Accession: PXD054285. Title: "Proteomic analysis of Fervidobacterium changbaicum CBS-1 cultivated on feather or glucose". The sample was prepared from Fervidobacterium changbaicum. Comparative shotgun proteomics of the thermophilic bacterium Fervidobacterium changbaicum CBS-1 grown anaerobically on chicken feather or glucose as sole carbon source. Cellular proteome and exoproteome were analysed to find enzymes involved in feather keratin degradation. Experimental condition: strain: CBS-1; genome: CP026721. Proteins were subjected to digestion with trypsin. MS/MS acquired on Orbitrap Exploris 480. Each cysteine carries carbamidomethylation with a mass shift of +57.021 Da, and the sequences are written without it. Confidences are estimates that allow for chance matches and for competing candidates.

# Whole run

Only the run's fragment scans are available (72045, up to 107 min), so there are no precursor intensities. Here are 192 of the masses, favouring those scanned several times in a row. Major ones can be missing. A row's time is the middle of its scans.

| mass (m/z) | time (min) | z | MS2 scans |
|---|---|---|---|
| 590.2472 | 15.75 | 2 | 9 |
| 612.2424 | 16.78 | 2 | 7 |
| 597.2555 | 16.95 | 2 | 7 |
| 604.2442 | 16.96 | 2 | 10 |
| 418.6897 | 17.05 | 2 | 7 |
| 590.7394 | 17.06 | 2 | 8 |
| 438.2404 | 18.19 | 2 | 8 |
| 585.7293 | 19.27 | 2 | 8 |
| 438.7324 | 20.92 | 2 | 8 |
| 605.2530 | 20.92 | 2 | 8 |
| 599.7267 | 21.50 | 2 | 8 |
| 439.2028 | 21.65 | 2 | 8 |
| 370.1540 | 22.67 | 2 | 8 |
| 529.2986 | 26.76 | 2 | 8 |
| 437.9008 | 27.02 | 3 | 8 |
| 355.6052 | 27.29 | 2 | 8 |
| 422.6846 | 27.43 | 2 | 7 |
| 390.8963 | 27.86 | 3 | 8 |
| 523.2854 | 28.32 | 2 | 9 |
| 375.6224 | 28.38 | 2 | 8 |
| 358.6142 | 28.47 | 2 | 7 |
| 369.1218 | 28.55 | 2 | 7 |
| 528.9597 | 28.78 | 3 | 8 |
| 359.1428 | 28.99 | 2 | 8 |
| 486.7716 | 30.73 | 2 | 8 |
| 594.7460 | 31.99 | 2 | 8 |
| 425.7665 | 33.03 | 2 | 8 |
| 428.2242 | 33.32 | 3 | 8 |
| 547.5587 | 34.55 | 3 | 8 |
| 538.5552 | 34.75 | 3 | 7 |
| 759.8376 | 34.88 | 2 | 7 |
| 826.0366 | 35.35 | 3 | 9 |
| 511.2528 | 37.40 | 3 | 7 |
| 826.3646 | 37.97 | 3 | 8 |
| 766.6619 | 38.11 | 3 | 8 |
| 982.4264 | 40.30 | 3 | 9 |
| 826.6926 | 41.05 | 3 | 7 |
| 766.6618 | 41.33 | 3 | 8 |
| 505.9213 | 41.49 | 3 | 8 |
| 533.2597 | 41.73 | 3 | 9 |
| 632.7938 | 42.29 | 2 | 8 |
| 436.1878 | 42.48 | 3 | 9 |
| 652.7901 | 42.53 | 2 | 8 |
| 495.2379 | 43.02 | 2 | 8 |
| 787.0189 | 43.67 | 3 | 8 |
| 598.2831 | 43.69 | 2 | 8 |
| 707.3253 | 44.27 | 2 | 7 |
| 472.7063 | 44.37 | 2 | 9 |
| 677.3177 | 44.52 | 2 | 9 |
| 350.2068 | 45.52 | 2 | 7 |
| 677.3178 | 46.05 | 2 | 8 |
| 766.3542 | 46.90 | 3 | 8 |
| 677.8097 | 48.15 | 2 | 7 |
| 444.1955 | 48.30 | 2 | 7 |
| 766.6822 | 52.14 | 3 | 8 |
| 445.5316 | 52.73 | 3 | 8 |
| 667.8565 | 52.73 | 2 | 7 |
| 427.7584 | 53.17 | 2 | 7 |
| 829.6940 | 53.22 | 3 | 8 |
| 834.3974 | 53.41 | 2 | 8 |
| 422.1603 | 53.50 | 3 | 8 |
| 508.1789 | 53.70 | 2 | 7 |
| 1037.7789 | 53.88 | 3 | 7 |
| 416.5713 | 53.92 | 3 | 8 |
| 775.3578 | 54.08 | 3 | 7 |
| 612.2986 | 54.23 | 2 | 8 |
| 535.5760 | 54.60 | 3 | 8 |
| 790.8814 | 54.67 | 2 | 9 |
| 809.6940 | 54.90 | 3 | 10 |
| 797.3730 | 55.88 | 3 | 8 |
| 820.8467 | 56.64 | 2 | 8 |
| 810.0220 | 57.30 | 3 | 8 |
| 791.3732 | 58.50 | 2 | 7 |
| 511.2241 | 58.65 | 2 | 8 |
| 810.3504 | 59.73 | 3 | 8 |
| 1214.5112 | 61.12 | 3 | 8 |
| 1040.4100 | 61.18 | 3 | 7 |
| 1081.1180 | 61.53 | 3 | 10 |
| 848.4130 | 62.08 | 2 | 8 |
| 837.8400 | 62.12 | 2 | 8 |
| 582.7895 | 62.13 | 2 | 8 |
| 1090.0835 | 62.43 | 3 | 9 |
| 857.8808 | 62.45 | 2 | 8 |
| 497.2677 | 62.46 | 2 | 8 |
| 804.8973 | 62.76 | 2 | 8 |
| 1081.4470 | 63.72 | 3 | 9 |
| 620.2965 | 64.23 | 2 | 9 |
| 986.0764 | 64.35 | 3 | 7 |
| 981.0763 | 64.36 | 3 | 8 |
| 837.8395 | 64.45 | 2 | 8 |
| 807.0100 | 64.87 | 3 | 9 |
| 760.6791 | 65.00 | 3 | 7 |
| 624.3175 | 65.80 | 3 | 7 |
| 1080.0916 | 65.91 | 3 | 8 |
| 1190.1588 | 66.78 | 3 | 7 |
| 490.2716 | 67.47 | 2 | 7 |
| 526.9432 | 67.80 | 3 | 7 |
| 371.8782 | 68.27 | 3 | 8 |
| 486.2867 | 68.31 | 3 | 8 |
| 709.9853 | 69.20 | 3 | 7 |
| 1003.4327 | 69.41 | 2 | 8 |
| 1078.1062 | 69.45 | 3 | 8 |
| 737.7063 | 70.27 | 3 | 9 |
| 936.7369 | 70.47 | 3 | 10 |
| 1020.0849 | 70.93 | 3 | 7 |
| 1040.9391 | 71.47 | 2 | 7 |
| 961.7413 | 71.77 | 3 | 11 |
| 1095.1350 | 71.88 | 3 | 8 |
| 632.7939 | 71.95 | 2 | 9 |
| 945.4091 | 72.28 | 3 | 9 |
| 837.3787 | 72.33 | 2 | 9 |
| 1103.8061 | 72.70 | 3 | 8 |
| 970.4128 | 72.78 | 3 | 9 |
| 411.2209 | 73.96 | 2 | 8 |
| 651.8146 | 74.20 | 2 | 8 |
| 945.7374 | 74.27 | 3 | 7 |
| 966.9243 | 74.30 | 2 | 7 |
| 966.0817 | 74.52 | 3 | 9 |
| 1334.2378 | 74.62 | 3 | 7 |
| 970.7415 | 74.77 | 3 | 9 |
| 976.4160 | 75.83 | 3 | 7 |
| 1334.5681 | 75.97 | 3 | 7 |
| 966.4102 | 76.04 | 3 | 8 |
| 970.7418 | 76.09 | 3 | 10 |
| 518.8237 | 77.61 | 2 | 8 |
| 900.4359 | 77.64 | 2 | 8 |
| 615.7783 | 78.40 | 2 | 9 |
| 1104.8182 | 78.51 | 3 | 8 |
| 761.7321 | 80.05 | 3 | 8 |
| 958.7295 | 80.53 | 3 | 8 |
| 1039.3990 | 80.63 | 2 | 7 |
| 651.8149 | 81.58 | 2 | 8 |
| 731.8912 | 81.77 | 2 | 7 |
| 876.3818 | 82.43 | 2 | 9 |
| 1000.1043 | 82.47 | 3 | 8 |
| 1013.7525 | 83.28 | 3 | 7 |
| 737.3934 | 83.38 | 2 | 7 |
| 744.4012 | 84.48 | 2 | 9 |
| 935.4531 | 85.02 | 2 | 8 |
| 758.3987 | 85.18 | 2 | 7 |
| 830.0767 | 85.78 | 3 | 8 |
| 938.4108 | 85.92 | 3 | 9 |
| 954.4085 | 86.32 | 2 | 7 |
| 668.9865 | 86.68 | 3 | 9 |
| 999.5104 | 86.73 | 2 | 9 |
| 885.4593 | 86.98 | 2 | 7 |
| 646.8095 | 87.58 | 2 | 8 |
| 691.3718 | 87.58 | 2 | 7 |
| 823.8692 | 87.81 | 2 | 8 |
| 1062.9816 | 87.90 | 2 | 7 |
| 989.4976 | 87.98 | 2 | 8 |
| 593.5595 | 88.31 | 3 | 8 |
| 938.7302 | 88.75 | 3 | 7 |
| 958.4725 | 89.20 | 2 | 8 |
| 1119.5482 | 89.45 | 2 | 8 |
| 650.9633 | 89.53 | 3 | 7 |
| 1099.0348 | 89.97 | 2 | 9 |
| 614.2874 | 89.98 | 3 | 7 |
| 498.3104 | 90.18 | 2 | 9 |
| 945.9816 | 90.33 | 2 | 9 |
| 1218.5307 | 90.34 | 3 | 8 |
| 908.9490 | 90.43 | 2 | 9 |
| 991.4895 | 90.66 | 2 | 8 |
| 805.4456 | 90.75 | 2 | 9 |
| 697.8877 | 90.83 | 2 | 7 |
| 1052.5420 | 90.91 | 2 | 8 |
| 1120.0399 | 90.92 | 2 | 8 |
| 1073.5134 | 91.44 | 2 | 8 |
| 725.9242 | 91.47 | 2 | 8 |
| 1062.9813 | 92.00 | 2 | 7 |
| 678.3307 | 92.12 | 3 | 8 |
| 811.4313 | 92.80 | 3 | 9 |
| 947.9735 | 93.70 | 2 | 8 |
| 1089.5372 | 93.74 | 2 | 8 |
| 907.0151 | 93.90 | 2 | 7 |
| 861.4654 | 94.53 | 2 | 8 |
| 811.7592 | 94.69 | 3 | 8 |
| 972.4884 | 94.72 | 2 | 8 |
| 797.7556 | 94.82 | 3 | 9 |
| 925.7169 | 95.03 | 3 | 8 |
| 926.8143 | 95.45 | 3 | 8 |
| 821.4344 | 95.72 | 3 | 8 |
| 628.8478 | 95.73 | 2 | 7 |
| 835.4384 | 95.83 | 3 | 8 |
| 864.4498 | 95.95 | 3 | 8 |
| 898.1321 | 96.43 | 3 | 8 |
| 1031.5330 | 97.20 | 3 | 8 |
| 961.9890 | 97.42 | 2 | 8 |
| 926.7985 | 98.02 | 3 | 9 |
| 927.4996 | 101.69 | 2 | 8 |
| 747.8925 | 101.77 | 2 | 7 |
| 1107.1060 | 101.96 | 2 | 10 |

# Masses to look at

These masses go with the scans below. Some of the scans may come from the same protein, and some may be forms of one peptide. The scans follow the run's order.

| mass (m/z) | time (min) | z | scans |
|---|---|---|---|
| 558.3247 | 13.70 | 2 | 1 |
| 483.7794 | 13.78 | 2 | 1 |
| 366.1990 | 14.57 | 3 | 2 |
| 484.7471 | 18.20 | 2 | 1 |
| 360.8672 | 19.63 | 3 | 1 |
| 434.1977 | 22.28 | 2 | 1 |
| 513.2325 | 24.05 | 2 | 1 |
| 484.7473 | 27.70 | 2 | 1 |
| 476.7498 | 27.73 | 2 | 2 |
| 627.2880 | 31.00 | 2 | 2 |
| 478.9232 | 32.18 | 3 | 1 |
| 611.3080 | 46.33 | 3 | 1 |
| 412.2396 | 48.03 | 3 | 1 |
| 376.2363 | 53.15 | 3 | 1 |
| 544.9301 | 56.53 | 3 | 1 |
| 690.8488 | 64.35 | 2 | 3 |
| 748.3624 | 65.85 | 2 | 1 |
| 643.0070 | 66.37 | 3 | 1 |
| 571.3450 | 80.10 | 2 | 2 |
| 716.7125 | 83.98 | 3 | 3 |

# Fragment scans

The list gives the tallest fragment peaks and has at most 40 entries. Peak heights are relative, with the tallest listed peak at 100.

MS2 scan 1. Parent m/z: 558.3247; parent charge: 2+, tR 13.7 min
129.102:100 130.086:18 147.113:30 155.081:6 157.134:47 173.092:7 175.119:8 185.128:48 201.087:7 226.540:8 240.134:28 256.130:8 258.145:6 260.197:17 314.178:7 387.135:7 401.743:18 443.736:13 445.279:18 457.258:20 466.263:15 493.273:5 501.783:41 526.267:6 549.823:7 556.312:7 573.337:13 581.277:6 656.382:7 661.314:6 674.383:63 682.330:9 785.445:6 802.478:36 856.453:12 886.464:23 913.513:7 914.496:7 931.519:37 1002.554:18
Candidate: LAEKTQGQLK (almost certain)
Ion assignments:
129.102 100 y_1-H2O
130.086 18 y_1-NH3
147.113 30 y_1
155.081 6 unknown
157.134 47 a_2
173.092 7 int. AE-CO
175.119 8 unknown
185.128 48 b_2
201.087 7 int. AE
226.540 8 unknown
240.134 28 int. EK-H2O
256.130 8 unknown
258.145 6 int. EK
260.197 17 y_2
314.178 7 unknown
387.135 7 unknown
401.743 18 y_7²⁺
443.736 13 unknown
445.279 18 y_4
457.258 20 y_8-H2O²⁺
466.263 15 y_8²⁺
493.273 5 y_9-NH3²⁺
501.783 41 y_9²⁺
526.267 6 unknown
549.823 7 unknown
556.312 7 y_5-NH3
573.337 13 y_5
581.277 6 unknown
656.382 7 unknown
661.314 6 unknown
674.383 63 y_6
682.330 9 unknown
785.445 6 y_7-NH3
802.478 36 y_7
856.453 12 b_8
886.464 23 unknown
913.513 7 y_8-H2O
914.496 7 y_8-NH3
931.519 37 y_8
1002.554 18 y_9

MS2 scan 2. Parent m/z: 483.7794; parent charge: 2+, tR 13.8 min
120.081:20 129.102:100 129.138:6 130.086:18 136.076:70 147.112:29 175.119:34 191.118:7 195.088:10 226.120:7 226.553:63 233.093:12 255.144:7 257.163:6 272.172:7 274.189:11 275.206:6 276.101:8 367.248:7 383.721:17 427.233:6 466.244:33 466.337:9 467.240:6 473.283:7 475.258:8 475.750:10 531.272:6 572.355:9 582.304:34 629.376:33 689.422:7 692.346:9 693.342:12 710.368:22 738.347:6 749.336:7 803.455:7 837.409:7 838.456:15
Candidate: KKQPFYR (almost certain)
Ion assignments:
120.081 20 imm. F
129.102 100 unknown
129.138 6 unknown
130.086 18 unknown
136.076 70 imm. Y
147.112 29 unknown
175.119 34 y_1
191.118 7 unknown
195.088 10 unknown
226.120 7 unknown
226.553 63 unknown
233.093 12 unknown
255.144 7 unknown
257.163 6 unknown
272.172 7 unknown
274.189 11 unknown
275.206 6 unknown
276.101 8 unknown
367.248 7 b_3-H2O
383.721 17 unknown
427.233 6 unknown
466.244 33 unknown
466.337 9 unknown
467.240 6 y_3-H2O
473.283 7 unknown
475.258 8 unknown
475.750 10 unknown
531.272 6 unknown
572.355 9 unknown
582.304 34 y_4
629.376 33 b_5
689.422 7 unknown
692.346 9 unknown
693.342 12 y_5-NH3
710.368 22 y_5
738.347 6 unknown
749.336 7 unknown
803.455 7 unknown
837.409 7 unknown
838.456 15 y_6

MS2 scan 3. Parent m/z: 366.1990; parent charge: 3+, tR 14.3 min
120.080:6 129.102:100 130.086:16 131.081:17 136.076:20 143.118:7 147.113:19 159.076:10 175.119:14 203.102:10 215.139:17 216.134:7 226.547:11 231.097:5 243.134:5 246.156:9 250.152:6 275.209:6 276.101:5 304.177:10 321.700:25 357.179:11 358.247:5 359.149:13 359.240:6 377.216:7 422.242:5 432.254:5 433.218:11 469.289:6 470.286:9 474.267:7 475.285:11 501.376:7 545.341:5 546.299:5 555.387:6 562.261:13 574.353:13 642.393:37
Candidate: RFEEIM[Oxidation]KK (almost certain)
Ion assignments:
120.080 6 imm. F
129.102 100 y_1-H2O
130.086 16 y_1-NH3
131.081 17 unknown
136.076 20 unknown
143.118 7 unknown
147.113 19 y_1
159.076 10 unknown
175.119 14 unknown
203.102 10 unknown
215.139 17 unknown
216.134 7 unknown
226.547 11 unknown
231.097 5 unknown
243.134 5 unknown
246.156 9 unknown
250.152 6 unknown
275.209 6 y_2
276.101 5 unknown
304.177 10 b_2
321.700 25 unknown
357.179 11 unknown
358.247 5 y_3-CH4SO
359.149 13 unknown
359.240 6 unknown
377.216 7 unknown
422.242 5 y_3
432.254 5 unknown
433.218 11 b_3
469.289 6 unknown
470.286 9 unknown
474.267 7 unknown
475.285 11 unknown
501.376 7 unknown
545.341 5 unknown
546.299 5 unknown
555.387 6 unknown
562.261 13 b_4
574.353 13 unknown
642.393 37 unknown

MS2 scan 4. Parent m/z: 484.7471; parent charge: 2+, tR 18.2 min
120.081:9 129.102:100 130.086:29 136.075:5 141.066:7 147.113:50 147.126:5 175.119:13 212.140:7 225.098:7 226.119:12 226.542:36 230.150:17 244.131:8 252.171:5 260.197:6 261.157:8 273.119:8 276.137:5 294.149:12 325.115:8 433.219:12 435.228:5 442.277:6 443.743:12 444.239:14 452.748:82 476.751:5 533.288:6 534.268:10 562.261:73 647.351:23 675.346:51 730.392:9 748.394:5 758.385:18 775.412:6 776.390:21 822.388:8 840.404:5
Against scan 3, this peptide measures about 128.10 Da lighter. The peaks in common include scan 3's b_3, b_4 and y_1. Moved by the same mass: that scan's y_3 to 294.149 (y_2 here).
Candidate: RFEEIM[Oxidation]K (highly likely)
Ion assignments:
120.081 9 imm. F
129.102 100 y_1-H2O
130.086 29 y_1-NH3
136.075 5 unknown
141.066 7 unknown
147.113 50 y_1
147.126 5 unknown
175.119 13 unknown
212.140 7 unknown
225.098 7 unknown
226.119 12 unknown
226.542 36 unknown
230.150 17 y_2-CH4SO
244.131 8 unknown
252.171 5 unknown
260.197 6 unknown
261.157 8 unknown
273.119 8 b_4-NH3²⁺
276.137 5 y_2-H2O
294.149 12 y_2
325.115 8 unknown
433.219 12 b_3
435.228 5 unknown
442.277 6 unknown
443.743 12 unknown
444.239 14 unknown
452.748 82 prec-CH4SO²⁺
476.751 5 unknown
533.288 6 unknown
534.268 10 a_4
562.261 73 b_4
647.351 23 a_5
675.346 51 b_5
730.392 9 unknown
748.394 5 unknown
758.385 18 b_6-CH4SO
775.412 6 unknown
776.390 21 unknown
822.388 8 b_6
840.404 5 unknown

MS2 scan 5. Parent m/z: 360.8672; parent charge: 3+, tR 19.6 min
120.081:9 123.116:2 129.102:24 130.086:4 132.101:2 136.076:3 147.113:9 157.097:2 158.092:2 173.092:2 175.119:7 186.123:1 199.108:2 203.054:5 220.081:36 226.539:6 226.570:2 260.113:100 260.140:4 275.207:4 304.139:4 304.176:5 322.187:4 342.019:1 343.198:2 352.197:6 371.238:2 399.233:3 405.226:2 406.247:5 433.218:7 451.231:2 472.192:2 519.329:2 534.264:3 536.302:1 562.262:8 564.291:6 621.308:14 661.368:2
Relative to scan 3, this peptide measures about 16.00 Da lighter. The peaks in common include scan 3's b_2, b_3, b_4, y_1 and y_2. Moved by the same mass: that scan's y_3 to 406.247.
Candidate: RFEEIMKK (almost certain)
Ion assignments:
120.081 9 imm. F
123.116 2 unknown
129.102 24 y_1-H2O
130.086 4 y_1-NH3
132.101 2 unknown
136.076 3 unknown
147.113 9 y_1
157.097 2 unknown
158.092 2 unknown
173.092 2 unknown
175.119 7 unknown
186.123 1 unknown
199.108 2 unknown
203.054 5 unknown
220.081 36 unknown
226.539 6 unknown
226.570 2 unknown
260.113 100 unknown
260.140 4 unknown
275.207 4 y_2
304.139 4 unknown
304.176 5 b_2
322.187 4 unknown
342.019 1 unknown
343.198 2 unknown
352.197 6 unknown
371.238 2 unknown
399.233 3 unknown
405.226 2 a_3
406.247 5 y_3
433.218 7 b_3
451.231 2 unknown
472.192 2 unknown
519.329 2 y_4
534.264 3 a_4
536.302 1 unknown
562.262 8 b_4
564.291 6 unknown
621.308 14 unknown
661.368 2 unknown

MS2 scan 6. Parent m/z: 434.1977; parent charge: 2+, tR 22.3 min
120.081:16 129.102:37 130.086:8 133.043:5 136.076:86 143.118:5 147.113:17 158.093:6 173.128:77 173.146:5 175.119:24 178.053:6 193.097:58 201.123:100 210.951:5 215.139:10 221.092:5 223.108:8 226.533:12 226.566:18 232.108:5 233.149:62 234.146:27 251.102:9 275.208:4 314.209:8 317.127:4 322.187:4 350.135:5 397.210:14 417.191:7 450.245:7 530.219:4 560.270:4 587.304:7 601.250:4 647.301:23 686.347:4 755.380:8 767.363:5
Candidate: GYSYYSK (almost certain)
Ion assignments:
120.081 16 unknown
129.102 37 y_1-H2O
130.086 8 y_1-NH3
133.043 5 unknown
136.076 86 imm. Y
143.118 5 unknown
147.113 17 y_1
158.093 6 unknown
173.128 77 unknown
173.146 5 unknown
175.119 24 unknown
178.053 6 unknown
193.097 58 a_2
201.123 100 unknown
210.951 5 unknown
215.139 10 unknown
221.092 5 b_2
223.108 8 unknown
226.533 12 unknown
226.566 18 unknown
232.108 5 unknown
233.149 62 unknown
234.146 27 y_2
251.102 9 unknown
275.208 4 unknown
314.209 8 unknown
317.127 4 unknown
322.187 4 unknown
350.135 5 unknown
397.210 14 y_3
417.191 7 unknown
450.245 7 unknown
530.219 4 unknown
560.270 4 y_4
587.304 7 unknown
601.250 4 unknown
647.301 23 y_5
686.347 4 unknown
755.380 8 unknown
767.363 5 unknown

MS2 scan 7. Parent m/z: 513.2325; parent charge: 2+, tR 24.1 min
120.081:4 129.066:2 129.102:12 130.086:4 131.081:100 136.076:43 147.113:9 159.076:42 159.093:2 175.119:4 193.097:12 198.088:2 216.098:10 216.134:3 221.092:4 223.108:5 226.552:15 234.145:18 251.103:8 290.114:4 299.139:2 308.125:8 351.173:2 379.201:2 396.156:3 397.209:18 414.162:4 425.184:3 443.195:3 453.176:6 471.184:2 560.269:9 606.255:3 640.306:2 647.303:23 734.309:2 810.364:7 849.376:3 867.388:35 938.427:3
Compared with scan 6, the neutral mass is about 158.07 Da heavier. Shared peaks include that scan's y_1, y_2, y_3, y_4 and y_5.
Candidate: SAGYSYYSK (almost certain)
Ion assignments:
120.081 4 unknown
129.066 2 int. AG
129.102 12 y_1-H2O
130.086 4 y_1-NH3
131.081 100 a_2
136.076 43 imm. Y
147.113 9 y_1
159.076 42 b_2
159.093 2 unknown
175.119 4 unknown
193.097 12 int. GY-CO
198.088 2 b_3-H2O
216.098 10 b_3
216.134 3 y_2-H2O
221.092 4 int. GY
223.108 5 int. YS-CO
226.552 15 unknown
234.145 18 y_2
251.103 8 int. YS
290.114 4 int. GYS-H2O
299.139 2 unknown
308.125 8 int. GYS
351.173 2 unknown
379.201 2 y_3-H2O
396.156 3 unknown
397.209 18 y_3
414.162 4 unknown
425.184 3 unknown
443.195 3 unknown
453.176 6 unknown
471.184 2 int. GYSY
560.269 9 y_4
606.255 3 unknown
640.306 2 unknown
647.303 23 y_5
734.309 2 unknown
810.364 7 y_6
849.376 3 y_7-H2O
867.388 35 y_7
938.427 3 y_8

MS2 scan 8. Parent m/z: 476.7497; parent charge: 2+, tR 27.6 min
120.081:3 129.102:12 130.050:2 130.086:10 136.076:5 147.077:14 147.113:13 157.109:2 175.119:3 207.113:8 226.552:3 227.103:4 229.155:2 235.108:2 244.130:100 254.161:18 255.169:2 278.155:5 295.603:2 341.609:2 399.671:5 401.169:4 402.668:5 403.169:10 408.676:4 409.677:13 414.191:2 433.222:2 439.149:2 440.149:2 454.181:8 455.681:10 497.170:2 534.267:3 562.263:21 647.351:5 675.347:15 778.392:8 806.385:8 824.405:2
Relative to scan 4, this peptide measures about 15.99 Da lighter. Recurring here: scan 4's b_3, b_4, b_5 and y_1. Moved by the same mass: scan 4's b_6 to 806.385, y_2 to 278.155.
Candidate: RFEEIMK (almost certain)
Ion assignments:
120.081 3 imm. F
129.102 12 y_1-H2O
130.050 2 unknown
130.086 10 y_1-NH3
136.076 5 unknown
147.077 14 unknown
147.113 13 y_1
157.109 2 unknown
175.119 3 unknown
207.113 8 unknown
226.552 3 unknown
227.103 4 unknown
229.155 2 unknown
235.108 2 unknown
244.130 100 unknown
254.161 18 unknown
255.169 2 unknown
278.155 5 y_2
295.603 2 unknown
341.609 2 unknown
399.671 5 unknown
401.169 4 unknown
402.668 5 unknown
403.169 10 unknown
408.676 4 unknown
409.677 13 unknown
414.191 2 unknown
433.222 2 b_3
439.149 2 unknown
440.149 2 unknown
454.181 8 unknown
455.681 10 unknown
497.170 2 unknown
534.267 3 a_4
562.263 21 b_4
647.351 5 a_5
675.347 15 b_5
778.392 8 a_6
806.385 8 b_6
824.405 2 unknown

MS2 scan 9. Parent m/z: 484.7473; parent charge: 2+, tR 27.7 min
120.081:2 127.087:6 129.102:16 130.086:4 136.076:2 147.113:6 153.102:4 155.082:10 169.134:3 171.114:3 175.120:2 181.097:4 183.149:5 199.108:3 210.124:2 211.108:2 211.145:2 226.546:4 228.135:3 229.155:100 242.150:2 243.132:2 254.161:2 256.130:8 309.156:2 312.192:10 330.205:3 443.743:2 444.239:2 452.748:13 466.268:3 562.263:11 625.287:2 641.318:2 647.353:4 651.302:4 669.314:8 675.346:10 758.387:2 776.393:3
Same precursor as scan 4, but 10 min later. Recurring here: scan 4's b_4, b_5 and y_1.
Candidate: RFEEIM[Oxidation]K (highly likely)
Ion assignments:
120.081 2 imm. F
127.087 6 unknown
129.102 16 y_1-H2O
130.086 4 y_1-NH3
136.076 2 unknown
147.113 6 y_1
153.102 4 unknown
155.082 10 unknown
169.134 3 unknown
171.114 3 unknown
175.120 2 unknown
181.097 4 unknown
183.149 5 unknown
199.108 3 unknown
210.124 2 unknown
211.108 2 unknown
211.145 2 unknown
226.546 4 unknown
228.135 3 unknown
229.155 100 unknown
242.150 2 unknown
243.132 2 unknown
254.161 2 unknown
256.130 8 unknown
309.156 2 unknown
312.192 10 unknown
330.205 3 unknown
443.743 2 unknown
444.239 2 unknown
452.748 13 prec-CH4SO²⁺
466.268 3 unknown
562.263 11 b_4
625.287 2 unknown
641.318 2 unknown
647.353 4 a_5
651.302 4 unknown
669.314 8 unknown
675.346 10 b_5
758.387 2 b_6-CH4SO
776.393 3 unknown

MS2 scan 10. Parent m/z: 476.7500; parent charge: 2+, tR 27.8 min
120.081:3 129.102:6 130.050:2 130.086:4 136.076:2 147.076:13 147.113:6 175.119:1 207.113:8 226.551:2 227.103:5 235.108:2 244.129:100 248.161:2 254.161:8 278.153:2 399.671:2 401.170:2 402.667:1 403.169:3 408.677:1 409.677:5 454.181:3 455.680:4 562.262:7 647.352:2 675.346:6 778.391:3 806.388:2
The same precursor as scan 8 and at about the same time. Recurring here: that scan's b_4, b_5, b_6, y_1 and y_2.
Candidate: RFEEIMK (highly likely)
Ion assignments:
120.081 3 imm. F
129.102 6 y_1-H2O
130.050 2 unknown
130.086 4 y_1-NH3
136.076 2 unknown
147.076 13 unknown
147.113 6 y_1
175.119 1 unknown
207.113 8 unknown
226.551 2 unknown
227.103 5 unknown
235.108 2 unknown
244.129 100 unknown
248.161 2 unknown
254.161 8 unknown
278.153 2 y_2
399.671 2 unknown
401.170 2 unknown
402.667 1 unknown
403.169 3 unknown
408.677 1 unknown
409.677 5 unknown
454.181 3 unknown
455.680 4 unknown
562.262 7 b_4
647.352 2 a_5
675.346 6 b_5
778.391 3 a_6
806.388 2 b_6

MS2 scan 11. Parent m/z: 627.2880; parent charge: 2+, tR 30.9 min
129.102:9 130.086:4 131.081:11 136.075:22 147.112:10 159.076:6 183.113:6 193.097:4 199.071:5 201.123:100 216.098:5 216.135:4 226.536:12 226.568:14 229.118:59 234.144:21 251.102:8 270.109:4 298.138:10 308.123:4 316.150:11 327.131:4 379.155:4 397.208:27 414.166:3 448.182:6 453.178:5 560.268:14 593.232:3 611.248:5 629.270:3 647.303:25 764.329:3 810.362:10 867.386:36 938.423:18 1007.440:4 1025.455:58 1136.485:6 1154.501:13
Relative to scan 7, the neutral mass is about 228.11 Da heavier. The peaks in common include scan 7's y_1, y_2, y_3, y_4, y_5, y_6, y_7 and y_8.
Candidate: VESAGYSYYSK (almost certain)
Ion assignments:
129.102 9 y_1-H2O
130.086 4 y_1-NH3
131.081 11 int. SA-CO
136.075 22 imm. Y
147.112 10 y_1
159.076 6 int. SA
183.113 6 unknown
193.097 4 unknown
199.071 5 unknown
201.123 100 a_2
216.098 5 int. SAG
216.135 4 y_2-H2O
226.536 12 unknown
226.568 14 unknown
229.118 59 b_2
234.144 21 y_2
251.102 8 int. YS
270.109 4 unknown
298.138 10 b_3-H2O
308.123 4 int. GYS
316.150 11 b_3
327.131 4 int. YY
379.155 4 unknown
397.208 27 y_3
414.166 3 int. YSY
448.182 6 unknown
453.178 5 unknown
560.268 14 y_4
593.232 3 unknown
611.248 5 unknown
629.270 3 unknown
647.303 25 y_5
764.329 3 unknown
810.362 10 y_6
867.386 36 y_7
938.423 18 y_8
1007.440 4 y_9-H2O
1025.455 58 y_9
1136.485 6 y_10-H2O
1154.501 13 y_10

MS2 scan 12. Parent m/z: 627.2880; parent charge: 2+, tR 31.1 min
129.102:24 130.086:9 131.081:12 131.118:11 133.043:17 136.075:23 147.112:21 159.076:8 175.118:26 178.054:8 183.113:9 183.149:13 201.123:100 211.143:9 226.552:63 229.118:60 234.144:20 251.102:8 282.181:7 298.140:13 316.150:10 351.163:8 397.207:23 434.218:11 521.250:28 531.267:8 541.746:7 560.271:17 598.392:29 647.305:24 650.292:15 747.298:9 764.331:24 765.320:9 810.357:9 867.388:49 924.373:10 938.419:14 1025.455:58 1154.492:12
Same precursor as scan 11 and at about the same time. Recurring here: that scan's y_3, y_4, y_5, y_6, y_7, y_8, y_9 and y_10.
Candidate: VESAGYSYYSK (almost certain)
Ion assignments:
129.102 24 y_1-H2O
130.086 9 y_1-NH3
131.081 12 int. SA-CO
131.118 11 unknown
133.043 17 unknown
136.075 23 imm. Y
147.112 21 y_1
159.076 8 int. SA
175.118 26 unknown
178.054 8 unknown
183.113 9 unknown
183.149 13 unknown
201.123 100 a_2
211.143 9 unknown
226.552 63 unknown
229.118 60 b_2
234.144 20 y_2
251.102 8 int. YS
282.181 7 unknown
298.140 13 b_3-H2O
316.150 10 b_3
351.163 8 unknown
397.207 23 y_3
434.218 11 unknown
521.250 28 unknown
531.267 8 unknown
541.746 7 unknown
560.271 17 y_4
598.392 29 unknown
647.305 24 y_5
650.292 15 unknown
747.298 9 unknown
764.331 24 unknown
765.320 9 unknown
810.357 9 y_6
867.388 49 y_7
924.373 10 unknown
938.419 14 y_8
1025.455 58 y_9
1154.492 12 y_10

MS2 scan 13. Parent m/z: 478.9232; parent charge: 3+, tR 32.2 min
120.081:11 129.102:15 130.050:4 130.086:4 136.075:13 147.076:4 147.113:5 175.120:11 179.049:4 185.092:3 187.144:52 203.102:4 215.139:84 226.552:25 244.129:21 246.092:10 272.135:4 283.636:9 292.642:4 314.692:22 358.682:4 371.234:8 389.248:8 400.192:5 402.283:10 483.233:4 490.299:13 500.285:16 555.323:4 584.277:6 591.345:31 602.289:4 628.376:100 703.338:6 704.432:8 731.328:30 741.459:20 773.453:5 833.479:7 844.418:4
Candidate: none found

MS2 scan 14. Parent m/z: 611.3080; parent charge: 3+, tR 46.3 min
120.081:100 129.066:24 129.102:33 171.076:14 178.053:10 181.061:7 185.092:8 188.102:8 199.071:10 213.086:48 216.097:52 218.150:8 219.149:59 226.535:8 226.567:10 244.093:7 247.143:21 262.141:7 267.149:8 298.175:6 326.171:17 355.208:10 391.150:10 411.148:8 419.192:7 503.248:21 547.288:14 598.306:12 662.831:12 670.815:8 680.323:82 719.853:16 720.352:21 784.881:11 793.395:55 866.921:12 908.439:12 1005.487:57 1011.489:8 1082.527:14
Candidate: VFFNELAQQERDHAK (almost certain)
Ion assignments:
120.081 100 imm. F
129.066 24 unknown
129.102 33 y_1-H2O
171.076 14 unknown
178.053 10 unknown
181.061 7 unknown
185.092 8 unknown
188.102 8 unknown
199.071 10 unknown
213.086 48 unknown
216.097 52 unknown
218.150 8 y_2
219.149 59 a_2
226.535 8 unknown
226.567 10 unknown
244.093 7 unknown
247.143 21 b_2
262.141 7 unknown
267.149 8 unknown
298.175 6 unknown
326.171 17 unknown
355.208 10 y_3
391.150 10 unknown
411.148 8 unknown
419.192 7 unknown
503.248 21 unknown
547.288 14 unknown
598.306 12 y_10²⁺
662.831 12 y_11²⁺
670.815 8 unknown
680.323 82 unknown
719.853 16 y_12²⁺
720.352 21 y_12²⁺ iso1
784.881 11 y_13-NH3²⁺
793.395 55 y_13²⁺
866.921 12 y_14²⁺
908.439 12 unknown
1005.487 57 unknown
1011.489 8 y_8
1082.527 14 y_9

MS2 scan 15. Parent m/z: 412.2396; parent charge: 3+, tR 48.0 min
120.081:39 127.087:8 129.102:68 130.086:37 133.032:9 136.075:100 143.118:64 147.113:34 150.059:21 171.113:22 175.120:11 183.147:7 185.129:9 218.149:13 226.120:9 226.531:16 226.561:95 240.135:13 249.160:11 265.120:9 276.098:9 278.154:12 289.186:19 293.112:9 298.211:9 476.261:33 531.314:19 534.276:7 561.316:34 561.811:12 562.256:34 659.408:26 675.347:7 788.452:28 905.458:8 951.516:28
Candidate: LGLYEKLEAAK (almost certain)
Ion assignments:
120.081 39 unknown
127.087 8 unknown
129.102 68 y_1-H2O
130.086 37 y_1-NH3
133.032 9 unknown
136.075 100 imm. Y
143.118 64 a_2
147.113 34 y_1
150.059 21 unknown
171.113 22 b_2
175.120 11 unknown
183.147 7 unknown
185.129 9 unknown
218.149 13 y_2
226.120 9 unknown
226.531 16 unknown
226.561 95 unknown
240.135 13 unknown
249.160 11 unknown
265.120 9 int. YE-CO
276.098 9 unknown
278.154 12 unknown
289.186 19 y_3
293.112 9 int. YE
298.211 9 unknown
476.261 33 y_8²⁺
531.314 19 y_5
534.276 7 unknown
561.316 34 y_10²⁺
561.811 12 unknown
562.256 34 unknown
659.408 26 y_6
675.347 7 unknown
788.452 28 y_7
905.458 8 unknown
951.516 28 y_8

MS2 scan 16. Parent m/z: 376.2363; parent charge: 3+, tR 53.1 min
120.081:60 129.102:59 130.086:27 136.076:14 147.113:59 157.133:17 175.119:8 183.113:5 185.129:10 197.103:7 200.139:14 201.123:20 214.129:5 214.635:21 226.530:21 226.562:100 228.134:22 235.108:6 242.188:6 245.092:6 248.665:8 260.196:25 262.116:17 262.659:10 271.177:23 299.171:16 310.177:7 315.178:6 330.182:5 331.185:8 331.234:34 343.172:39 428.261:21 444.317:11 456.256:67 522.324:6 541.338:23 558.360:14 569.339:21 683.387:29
Candidate: GRELLNIAIK (almost certain)
Ion assignments:
120.081 60 unknown
129.102 59 y_1-H2O
130.086 27 y_1-NH3
136.076 14 unknown
147.113 59 y_1
157.133 17 int. IA-CO
175.119 8 unknown
183.113 5 unknown
185.129 10 int. IA
197.103 7 b_2-NH3
200.139 14 int. LN-CO
201.123 20 unknown
214.129 5 b_2
214.635 21 unknown
226.530 21 unknown
226.562 100 unknown
228.134 22 int. LN
235.108 6 unknown
242.188 6 y_2-H2O
245.092 6 unknown
248.665 8 unknown
260.196 25 y_2
262.116 17 unknown
262.659 10 unknown
271.177 23 unknown
299.171 16 int. NIA
310.177 7 unknown
315.178 6 a_3
330.182 5 unknown
331.185 8 unknown
331.234 34 y_3
343.172 39 b_3
428.261 21 a_4
444.317 11 y_4
456.256 67 b_4
522.324 6 unknown
541.338 23 y_5-NH3
558.360 14 y_5
569.339 21 b_5
683.387 29 b_6

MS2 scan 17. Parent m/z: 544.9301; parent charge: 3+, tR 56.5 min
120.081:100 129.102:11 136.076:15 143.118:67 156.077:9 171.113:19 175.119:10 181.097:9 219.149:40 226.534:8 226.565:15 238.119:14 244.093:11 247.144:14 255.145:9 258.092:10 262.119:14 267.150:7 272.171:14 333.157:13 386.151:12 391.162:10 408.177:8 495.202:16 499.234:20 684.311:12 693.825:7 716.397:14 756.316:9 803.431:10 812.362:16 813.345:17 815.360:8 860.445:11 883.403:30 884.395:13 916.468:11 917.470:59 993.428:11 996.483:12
Compared with scan 14, this peptide measures about 199.13 Da lighter. Recurring here: scan 14's b_2. Moved by the same mass, divided by the ion's charge: scan 14's y_3 to 156.077 (y_1 here), y_8 to 812.362 (y_6 here), y_9 to 883.403 (y_7 here), y_13²⁺ to 693.825 (y_11²⁺ here).
Candidate: VFFNELAQQERDH (almost certain)
Ion assignments:
120.081 100 imm. F
129.102 11 unknown
136.076 15 unknown
143.118 67 unknown
156.077 9 y_1
171.113 19 unknown
175.119 10 unknown
181.097 9 unknown
219.149 40 a_2
226.534 8 unknown
226.565 15 unknown
238.119 14 unknown
244.093 11 unknown
247.144 14 b_2
255.145 9 unknown
258.092 10 unknown
262.119 14 unknown
267.150 7 unknown
272.171 14 unknown
333.157 13 unknown
386.151 12 unknown
391.162 10 int. FNE
408.177 8 unknown
495.202 16 unknown
499.234 20 unknown
684.311 12 y_5
693.825 7 y_11²⁺
716.397 14 unknown
756.316 9 unknown
803.431 10 unknown
812.362 16 y_6
813.345 17 unknown
815.360 8 unknown
860.445 11 unknown
883.403 30 y_7
884.395 13 unknown
916.468 11 unknown
917.470 59 unknown
993.428 11 unknown
996.483 12 y_8

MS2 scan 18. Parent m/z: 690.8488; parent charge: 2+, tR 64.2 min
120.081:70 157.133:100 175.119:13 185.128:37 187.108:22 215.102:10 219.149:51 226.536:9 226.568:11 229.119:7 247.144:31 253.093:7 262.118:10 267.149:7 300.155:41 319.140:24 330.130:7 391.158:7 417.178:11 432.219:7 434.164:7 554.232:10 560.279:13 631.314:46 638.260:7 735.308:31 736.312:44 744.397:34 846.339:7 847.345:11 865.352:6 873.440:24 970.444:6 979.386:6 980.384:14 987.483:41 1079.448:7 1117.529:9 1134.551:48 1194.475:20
Compared with scan 17, this peptide measures about 252.09 Da lighter. Shared peaks include that scan's b_2. Moved by the same mass: scan 17's y_5 to 432.219 (y_3 here), y_6 to 560.279 (y_4 here), y_7 to 631.314 (y_5 here), y_8 to 744.397 (y_6 here).
Candidate: VFFNELAQQER (almost certain)
Ion assignments:
120.081 70 imm. F
157.133 100 int. LA-CO
175.119 13 y_1
185.128 37 int. LA
187.108 22 unknown
215.102 10 unknown
219.149 51 a_2
226.536 9 unknown
226.568 11 unknown
229.119 7 unknown
247.144 31 b_2
253.093 7 unknown
262.118 10 int. FN
267.149 7 unknown
300.155 41 unknown
319.140 24 unknown
330.130 7 unknown
391.158 7 int. FNE
417.178 11 unknown
432.219 7 y_3
434.164 7 unknown
554.232 10 unknown
560.279 13 y_4
631.314 46 y_5
638.260 7 unknown
735.308 31 unknown
736.312 44 unknown
744.397 34 y_6
846.339 7 unknown
847.345 11 unknown
865.352 6 unknown
873.440 24 y_7
970.444 6 unknown
979.386 6 unknown
980.384 14 unknown
987.483 41 y_8
1079.448 7 unknown
1117.529 9 y_9-NH3
1134.551 48 y_9
1194.475 20 unknown

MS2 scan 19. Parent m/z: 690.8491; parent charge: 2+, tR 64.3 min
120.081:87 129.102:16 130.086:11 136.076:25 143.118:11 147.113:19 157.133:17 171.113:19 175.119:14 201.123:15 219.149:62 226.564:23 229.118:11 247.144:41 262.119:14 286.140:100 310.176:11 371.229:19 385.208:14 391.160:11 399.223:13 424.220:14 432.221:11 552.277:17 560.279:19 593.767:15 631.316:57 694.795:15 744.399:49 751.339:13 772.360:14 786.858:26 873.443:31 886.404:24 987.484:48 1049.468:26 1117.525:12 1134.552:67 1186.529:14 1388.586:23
The same precursor as scan 18 and at about the same time. Shared peaks include that scan's y_1, y_3, y_4, y_5, y_6, y_7, y_8 and y_9.
Candidate: VFFNELAQQER (almost certain)
Ion assignments:
120.081 87 imm. F
129.102 16 unknown
130.086 11 unknown
136.076 25 unknown
143.118 11 unknown
147.113 19 unknown
157.133 17 unknown
171.113 19 unknown
175.119 14 y_1
201.123 15 unknown
219.149 62 a_2
226.564 23 unknown
229.118 11 unknown
247.144 41 b_2
262.119 14 int. FN
286.140 100 unknown
310.176 11 unknown
371.229 19 unknown
385.208 14 unknown
391.160 11 int. FNE
399.223 13 unknown
424.220 14 unknown
432.221 11 y_3
552.277 17 unknown
560.279 19 y_4
593.767 15 unknown
631.316 57 y_5
694.795 15 unknown
744.399 49 y_6
751.339 13 unknown
772.360 14 unknown
786.858 26 unknown
873.443 31 y_7
886.404 24 unknown
987.484 48 y_8
1049.468 26 unknown
1117.525 12 y_9-NH3
1134.552 67 y_9
1186.529 14 unknown
1388.586 23 unknown
Likely co-fragmented peptide: IGDLVAISDHYNGYGAGGYK, 3+, precursor 690.67. Ions: 147.113: y_1 | 171.113: b_2 | 286.140: b_3 | 310.176: y_2 | 399.223: b_4 | 424.220: y_4 | 552.277: y_6 | 772.360: y_8 | 886.404: y_9 | 1049.468: y_10 | 1186.529: y_11 | 1388.586: y_13

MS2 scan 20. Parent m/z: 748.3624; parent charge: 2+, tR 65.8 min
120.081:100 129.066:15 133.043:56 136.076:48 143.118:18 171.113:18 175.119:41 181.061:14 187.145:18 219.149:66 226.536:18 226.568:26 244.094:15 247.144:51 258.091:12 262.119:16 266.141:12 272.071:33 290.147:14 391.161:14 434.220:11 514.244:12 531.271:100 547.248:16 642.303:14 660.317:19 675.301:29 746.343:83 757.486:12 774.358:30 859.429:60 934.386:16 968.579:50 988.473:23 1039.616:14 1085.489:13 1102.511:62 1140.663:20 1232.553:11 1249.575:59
Relative to scan 19, this peptide measures about 115.03 Da heavier. Recurring here: that scan's b_2. Shifted by that mass: that scan's y_1 to 290.147 (y_2 here), y_3 to 547.248 (y_4 here), y_4 to 675.301 (y_5 here), y_5 to 746.343 (y_6 here), y_6 to 859.429 (y_7 here).
Candidate: VFFNELAQQERD (almost certain)
Ion assignments:
120.081 100 imm. F
129.066 15 unknown
133.043 56 unknown
136.076 48 unknown
143.118 18 unknown
171.113 18 unknown
175.119 41 unknown
181.061 14 unknown
187.145 18 unknown
219.149 66 a_2
226.536 18 unknown
226.568 26 unknown
244.094 15 int. NE
247.144 51 b_2
258.091 12 unknown
262.119 16 int. FN
266.141 12 unknown
272.071 33 unknown
290.147 14 y_2
391.161 14 int. FNE
434.220 11 unknown
514.244 12 unknown
531.271 100 unknown
547.248 16 y_4
642.303 14 unknown
660.317 19 unknown
675.301 29 y_5
746.343 83 y_6
757.486 12 unknown
774.358 30 unknown
859.429 60 y_7
934.386 16 unknown
968.579 50 unknown
988.473 23 y_8
1039.616 14 unknown
1085.489 13 y_9-NH3
1102.511 62 y_9
1140.663 20 unknown
1232.553 11 y_10-NH3
1249.575 59 y_10

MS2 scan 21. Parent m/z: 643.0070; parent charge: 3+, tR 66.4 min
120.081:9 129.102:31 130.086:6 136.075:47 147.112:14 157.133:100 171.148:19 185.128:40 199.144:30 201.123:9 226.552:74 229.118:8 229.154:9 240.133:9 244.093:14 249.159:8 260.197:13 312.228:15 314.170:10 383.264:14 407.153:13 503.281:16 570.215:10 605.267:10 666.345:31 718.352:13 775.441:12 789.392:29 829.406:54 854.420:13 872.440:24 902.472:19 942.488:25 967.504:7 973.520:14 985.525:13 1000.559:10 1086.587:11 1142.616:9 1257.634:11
Candidate: AIEVEKDSIIYYNEIK (almost certain)
Ion assignments:
120.081 9 unknown
129.102 31 y_1-H2O
130.086 6 y_1-NH3
136.075 47 imm. Y
147.112 14 y_1
157.133 100 a_2
171.148 19 unknown
185.128 40 b_2
199.144 30 unknown
201.123 9 int. SI
226.552 74 unknown
229.118 8 int. EV
229.154 9 unknown
240.133 9 unknown
244.093 14 int. NE
249.159 8 unknown
260.197 13 y_2
312.228 15 unknown
314.170 10 b_3
383.264 14 unknown
407.153 13 int. YNE
503.281 16 y_4
570.215 10 int. YYNE
605.267 10 unknown
666.345 31 y_5
718.352 13 unknown
775.441 12 unknown
789.392 29 unknown
829.406 54 y_6
854.420 13 b_8-H2O
872.440 24 b_8
902.472 19 unknown
942.488 25 y_7
967.504 7 b_9-H2O
973.520 14 unknown
985.525 13 b_9
1000.559 10 unknown
1086.587 11 unknown
1142.616 9 y_9
1257.634 11 y_10
Likely co-fragmented peptide: VVIAIALSCNPK, 2+, precursor 642.87. Ions: 199.144: b_2 | 312.228: b_3 | 383.264: b_4 | 605.267: y_5 | 718.352: y_6 | 789.392: y_7 | 902.472: y_8

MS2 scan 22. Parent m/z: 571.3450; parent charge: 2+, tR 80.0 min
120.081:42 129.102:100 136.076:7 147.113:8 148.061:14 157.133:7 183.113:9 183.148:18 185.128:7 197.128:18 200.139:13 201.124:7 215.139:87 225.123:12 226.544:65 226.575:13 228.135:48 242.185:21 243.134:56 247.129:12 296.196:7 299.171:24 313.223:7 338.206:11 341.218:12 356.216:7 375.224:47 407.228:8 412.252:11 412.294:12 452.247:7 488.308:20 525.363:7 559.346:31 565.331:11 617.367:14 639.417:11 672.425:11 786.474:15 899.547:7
Candidate: ELLNIAIKVE (almost certain)
Ion assignments:
120.081 42 unknown
129.102 100 unknown
136.076 7 unknown
147.113 8 unknown
148.061 14 y_1
157.133 7 int. IA-CO
183.113 9 unknown
183.148 18 unknown
185.128 7 int. IA
197.128 18 unknown
200.139 13 int. LN-CO
201.124 7 unknown
215.139 87 a_2
225.123 12 b_2-H2O
226.544 65 unknown
226.575 13 unknown
228.135 48 int. LN
242.185 21 int. IK
243.134 56 b_2
247.129 12 y_2
296.196 7 unknown
299.171 24 int. NIA
313.223 7 int. AIK
338.206 11 b_3-H2O
341.218 12 int. LLN
356.216 7 b_3
375.224 47 y_3
407.228 8 unknown
412.252 11 unknown
412.294 12 int. AIKV
452.247 7 b_4-H2O
488.308 20 y_4
525.363 7 unknown
559.346 31 y_5
565.331 11 b_5-H2O
617.367 14 unknown
639.417 11 unknown
672.425 11 y_6
786.474 15 y_7
899.547 7 unknown

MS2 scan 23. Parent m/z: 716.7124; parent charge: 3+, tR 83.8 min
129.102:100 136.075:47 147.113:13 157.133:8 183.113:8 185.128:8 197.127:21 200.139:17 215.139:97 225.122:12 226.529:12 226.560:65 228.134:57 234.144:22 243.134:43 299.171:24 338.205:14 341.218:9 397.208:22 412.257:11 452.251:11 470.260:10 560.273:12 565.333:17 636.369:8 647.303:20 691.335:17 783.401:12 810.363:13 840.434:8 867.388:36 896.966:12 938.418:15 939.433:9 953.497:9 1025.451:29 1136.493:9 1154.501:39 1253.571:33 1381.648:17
Relative to scan 11, this peptide measures about 894.55 Da heavier. The peaks in common include that scan's y_3, y_4, y_5, y_6, y_7, y_8, y_9 and y_10.
Candidate: ELLNIAIKVESAGYSYYSK (almost certain)
Ion assignments:
129.102 100 y_1-H2O
136.075 47 imm. Y
147.113 13 y_1
157.133 8 int. IA-CO
183.113 8 unknown
185.128 8 int. IA
197.127 21 unknown
200.139 17 int. LN-CO
215.139 97 a_2
225.122 12 b_2-H2O
226.529 12 unknown
226.560 65 unknown
228.134 57 int. LN
234.144 22 y_2
243.134 43 b_2
299.171 24 int. NIA
338.205 14 b_3-H2O
341.218 9 int. LLN
397.208 22 y_3
412.257 11 int. LNIA
452.251 11 b_4-H2O
470.260 10 b_4
560.273 12 y_4
565.333 17 b_5-H2O
636.369 8 b_6-H2O
647.303 20 y_5
691.335 17 y_12²⁺
783.401 12 y_14²⁺
810.363 13 y_6
840.434 8 unknown
867.388 36 y_7
896.966 12 y_16²⁺
938.418 15 y_8
939.433 9 unknown
953.497 9 y_17²⁺
1025.451 29 y_9
1136.493 9 y_10-H2O
1154.501 39 y_10
1253.571 33 y_11
1381.648 17 y_12

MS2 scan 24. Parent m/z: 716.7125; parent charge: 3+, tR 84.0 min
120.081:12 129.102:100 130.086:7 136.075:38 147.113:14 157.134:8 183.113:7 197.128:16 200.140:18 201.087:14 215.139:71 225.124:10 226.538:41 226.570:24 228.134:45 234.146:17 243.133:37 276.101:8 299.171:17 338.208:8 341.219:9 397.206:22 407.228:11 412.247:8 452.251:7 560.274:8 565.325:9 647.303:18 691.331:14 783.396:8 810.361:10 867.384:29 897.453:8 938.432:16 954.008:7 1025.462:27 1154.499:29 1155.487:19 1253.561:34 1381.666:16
Same precursor as scan 23 and at about the same time. The peaks in common include scan 23's y_7, y_8, y_9, y_10, y_11, y_12, y_12²⁺ and y_14²⁺.
Candidate: ELLNIAIKVESAGYSYYSK (almost certain)
Ion assignments:
120.081 12 unknown
129.102 100 y_1-H2O
130.086 7 y_1-NH3
136.075 38 imm. Y
147.113 14 y_1
157.134 8 unknown
183.113 7 unknown
197.128 16 unknown
200.140 18 int. LN-CO
201.087 14 unknown
215.139 71 a_2
225.124 10 b_2-H2O
226.538 41 unknown
226.570 24 unknown
228.134 45 int. LN
234.146 17 y_2
243.133 37 b_2
276.101 8 unknown
299.171 17 int. NIA
338.208 8 b_3-H2O
341.219 9 int. LLN
397.206 22 y_3
407.228 11 unknown
412.247 8 unknown
452.251 7 b_4-H2O
560.274 8 y_4
565.325 9 b_5-H2O
647.303 18 y_5
691.331 14 y_12²⁺
783.396 8 y_14²⁺
810.361 10 y_6
867.384 29 y_7
897.453 8 unknown
938.432 16 y_8
954.008 7 unknown
1025.462 27 y_9
1154.499 29 y_10
1155.487 19 unknown
1253.561 34 y_11
1381.666 16 y_12

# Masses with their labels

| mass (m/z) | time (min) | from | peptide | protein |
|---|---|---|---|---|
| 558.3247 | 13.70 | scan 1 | LAEKTQGQLK | Ferritin (A0ABX5QQX2) |
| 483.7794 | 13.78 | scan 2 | KKQPFYR | rpsP |
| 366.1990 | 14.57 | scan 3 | RFEEIM[Oxidation]KK | Ferritin (A0ABX5QQX2) |
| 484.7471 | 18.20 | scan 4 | RFEEIM[Oxidation]K | Ferritin (A0ABX5QQX2) |
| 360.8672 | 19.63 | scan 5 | RFEEIMKK | Ferritin (A0ABX5QQX2) |
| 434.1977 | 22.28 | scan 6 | GYSYYSK | Ferritin (A0ABX5QQX2) |
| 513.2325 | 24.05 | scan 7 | SAGYSYYSK | Ferritin (A0ABX5QQX2) |
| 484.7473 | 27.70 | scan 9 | RFEEIM[Oxidation]K | Ferritin (A0ABX5QQX2) |
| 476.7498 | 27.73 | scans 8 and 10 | RFEEIMK | Ferritin (A0ABX5QQX2) |
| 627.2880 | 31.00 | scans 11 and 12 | VESAGYSYYSK | Ferritin (A0ABX5QQX2) |
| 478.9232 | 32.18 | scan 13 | not assigned | - |
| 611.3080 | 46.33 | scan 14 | VFFNELAQQERDHAK | Ferritin (A0ABX5QQX2) |
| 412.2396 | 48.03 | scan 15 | LGLYEKLEAAK | rpsP |
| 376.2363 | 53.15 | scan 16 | GRELLNIAIK | Ferritin (A0ABX5QQX2) |
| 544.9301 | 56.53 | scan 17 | VFFNELAQQERDH | Ferritin (A0ABX5QQX2) |
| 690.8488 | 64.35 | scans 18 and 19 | VFFNELAQQER | Ferritin (A0ABX5QQX2) |
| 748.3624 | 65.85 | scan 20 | VFFNELAQQERD | Ferritin (A0ABX5QQX2) |
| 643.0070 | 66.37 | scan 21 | AIEVEKDSIIYYNEIK | Ferritin (A0ABX5QQX2) |
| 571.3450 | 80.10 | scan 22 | ELLNIAIKVE | Ferritin (A0ABX5QQX2) |
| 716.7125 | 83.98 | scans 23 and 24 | ELLNIAIKVESAGYSYYSK | Ferritin (A0ABX5QQX2) |

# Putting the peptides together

- Scans 1, 3, 4, 5, 6, 7, 8, 9, 10, 11, 12, 14, 16, 17, 18, 19, 20, 21, 22, 23 and 24: 14 peptides of Ferritin (CBS1_03175, A0ABX5QQX2). These scans cover residues 3-56 and 103-118 of its 159 residues.
- Scans 2 and 15: 2 peptides of Small ribosomal subunit protein bS16 (rpsP, A0ABX5QQ36). These scans cover residues 12-18 and 76-86 of its 91 residues.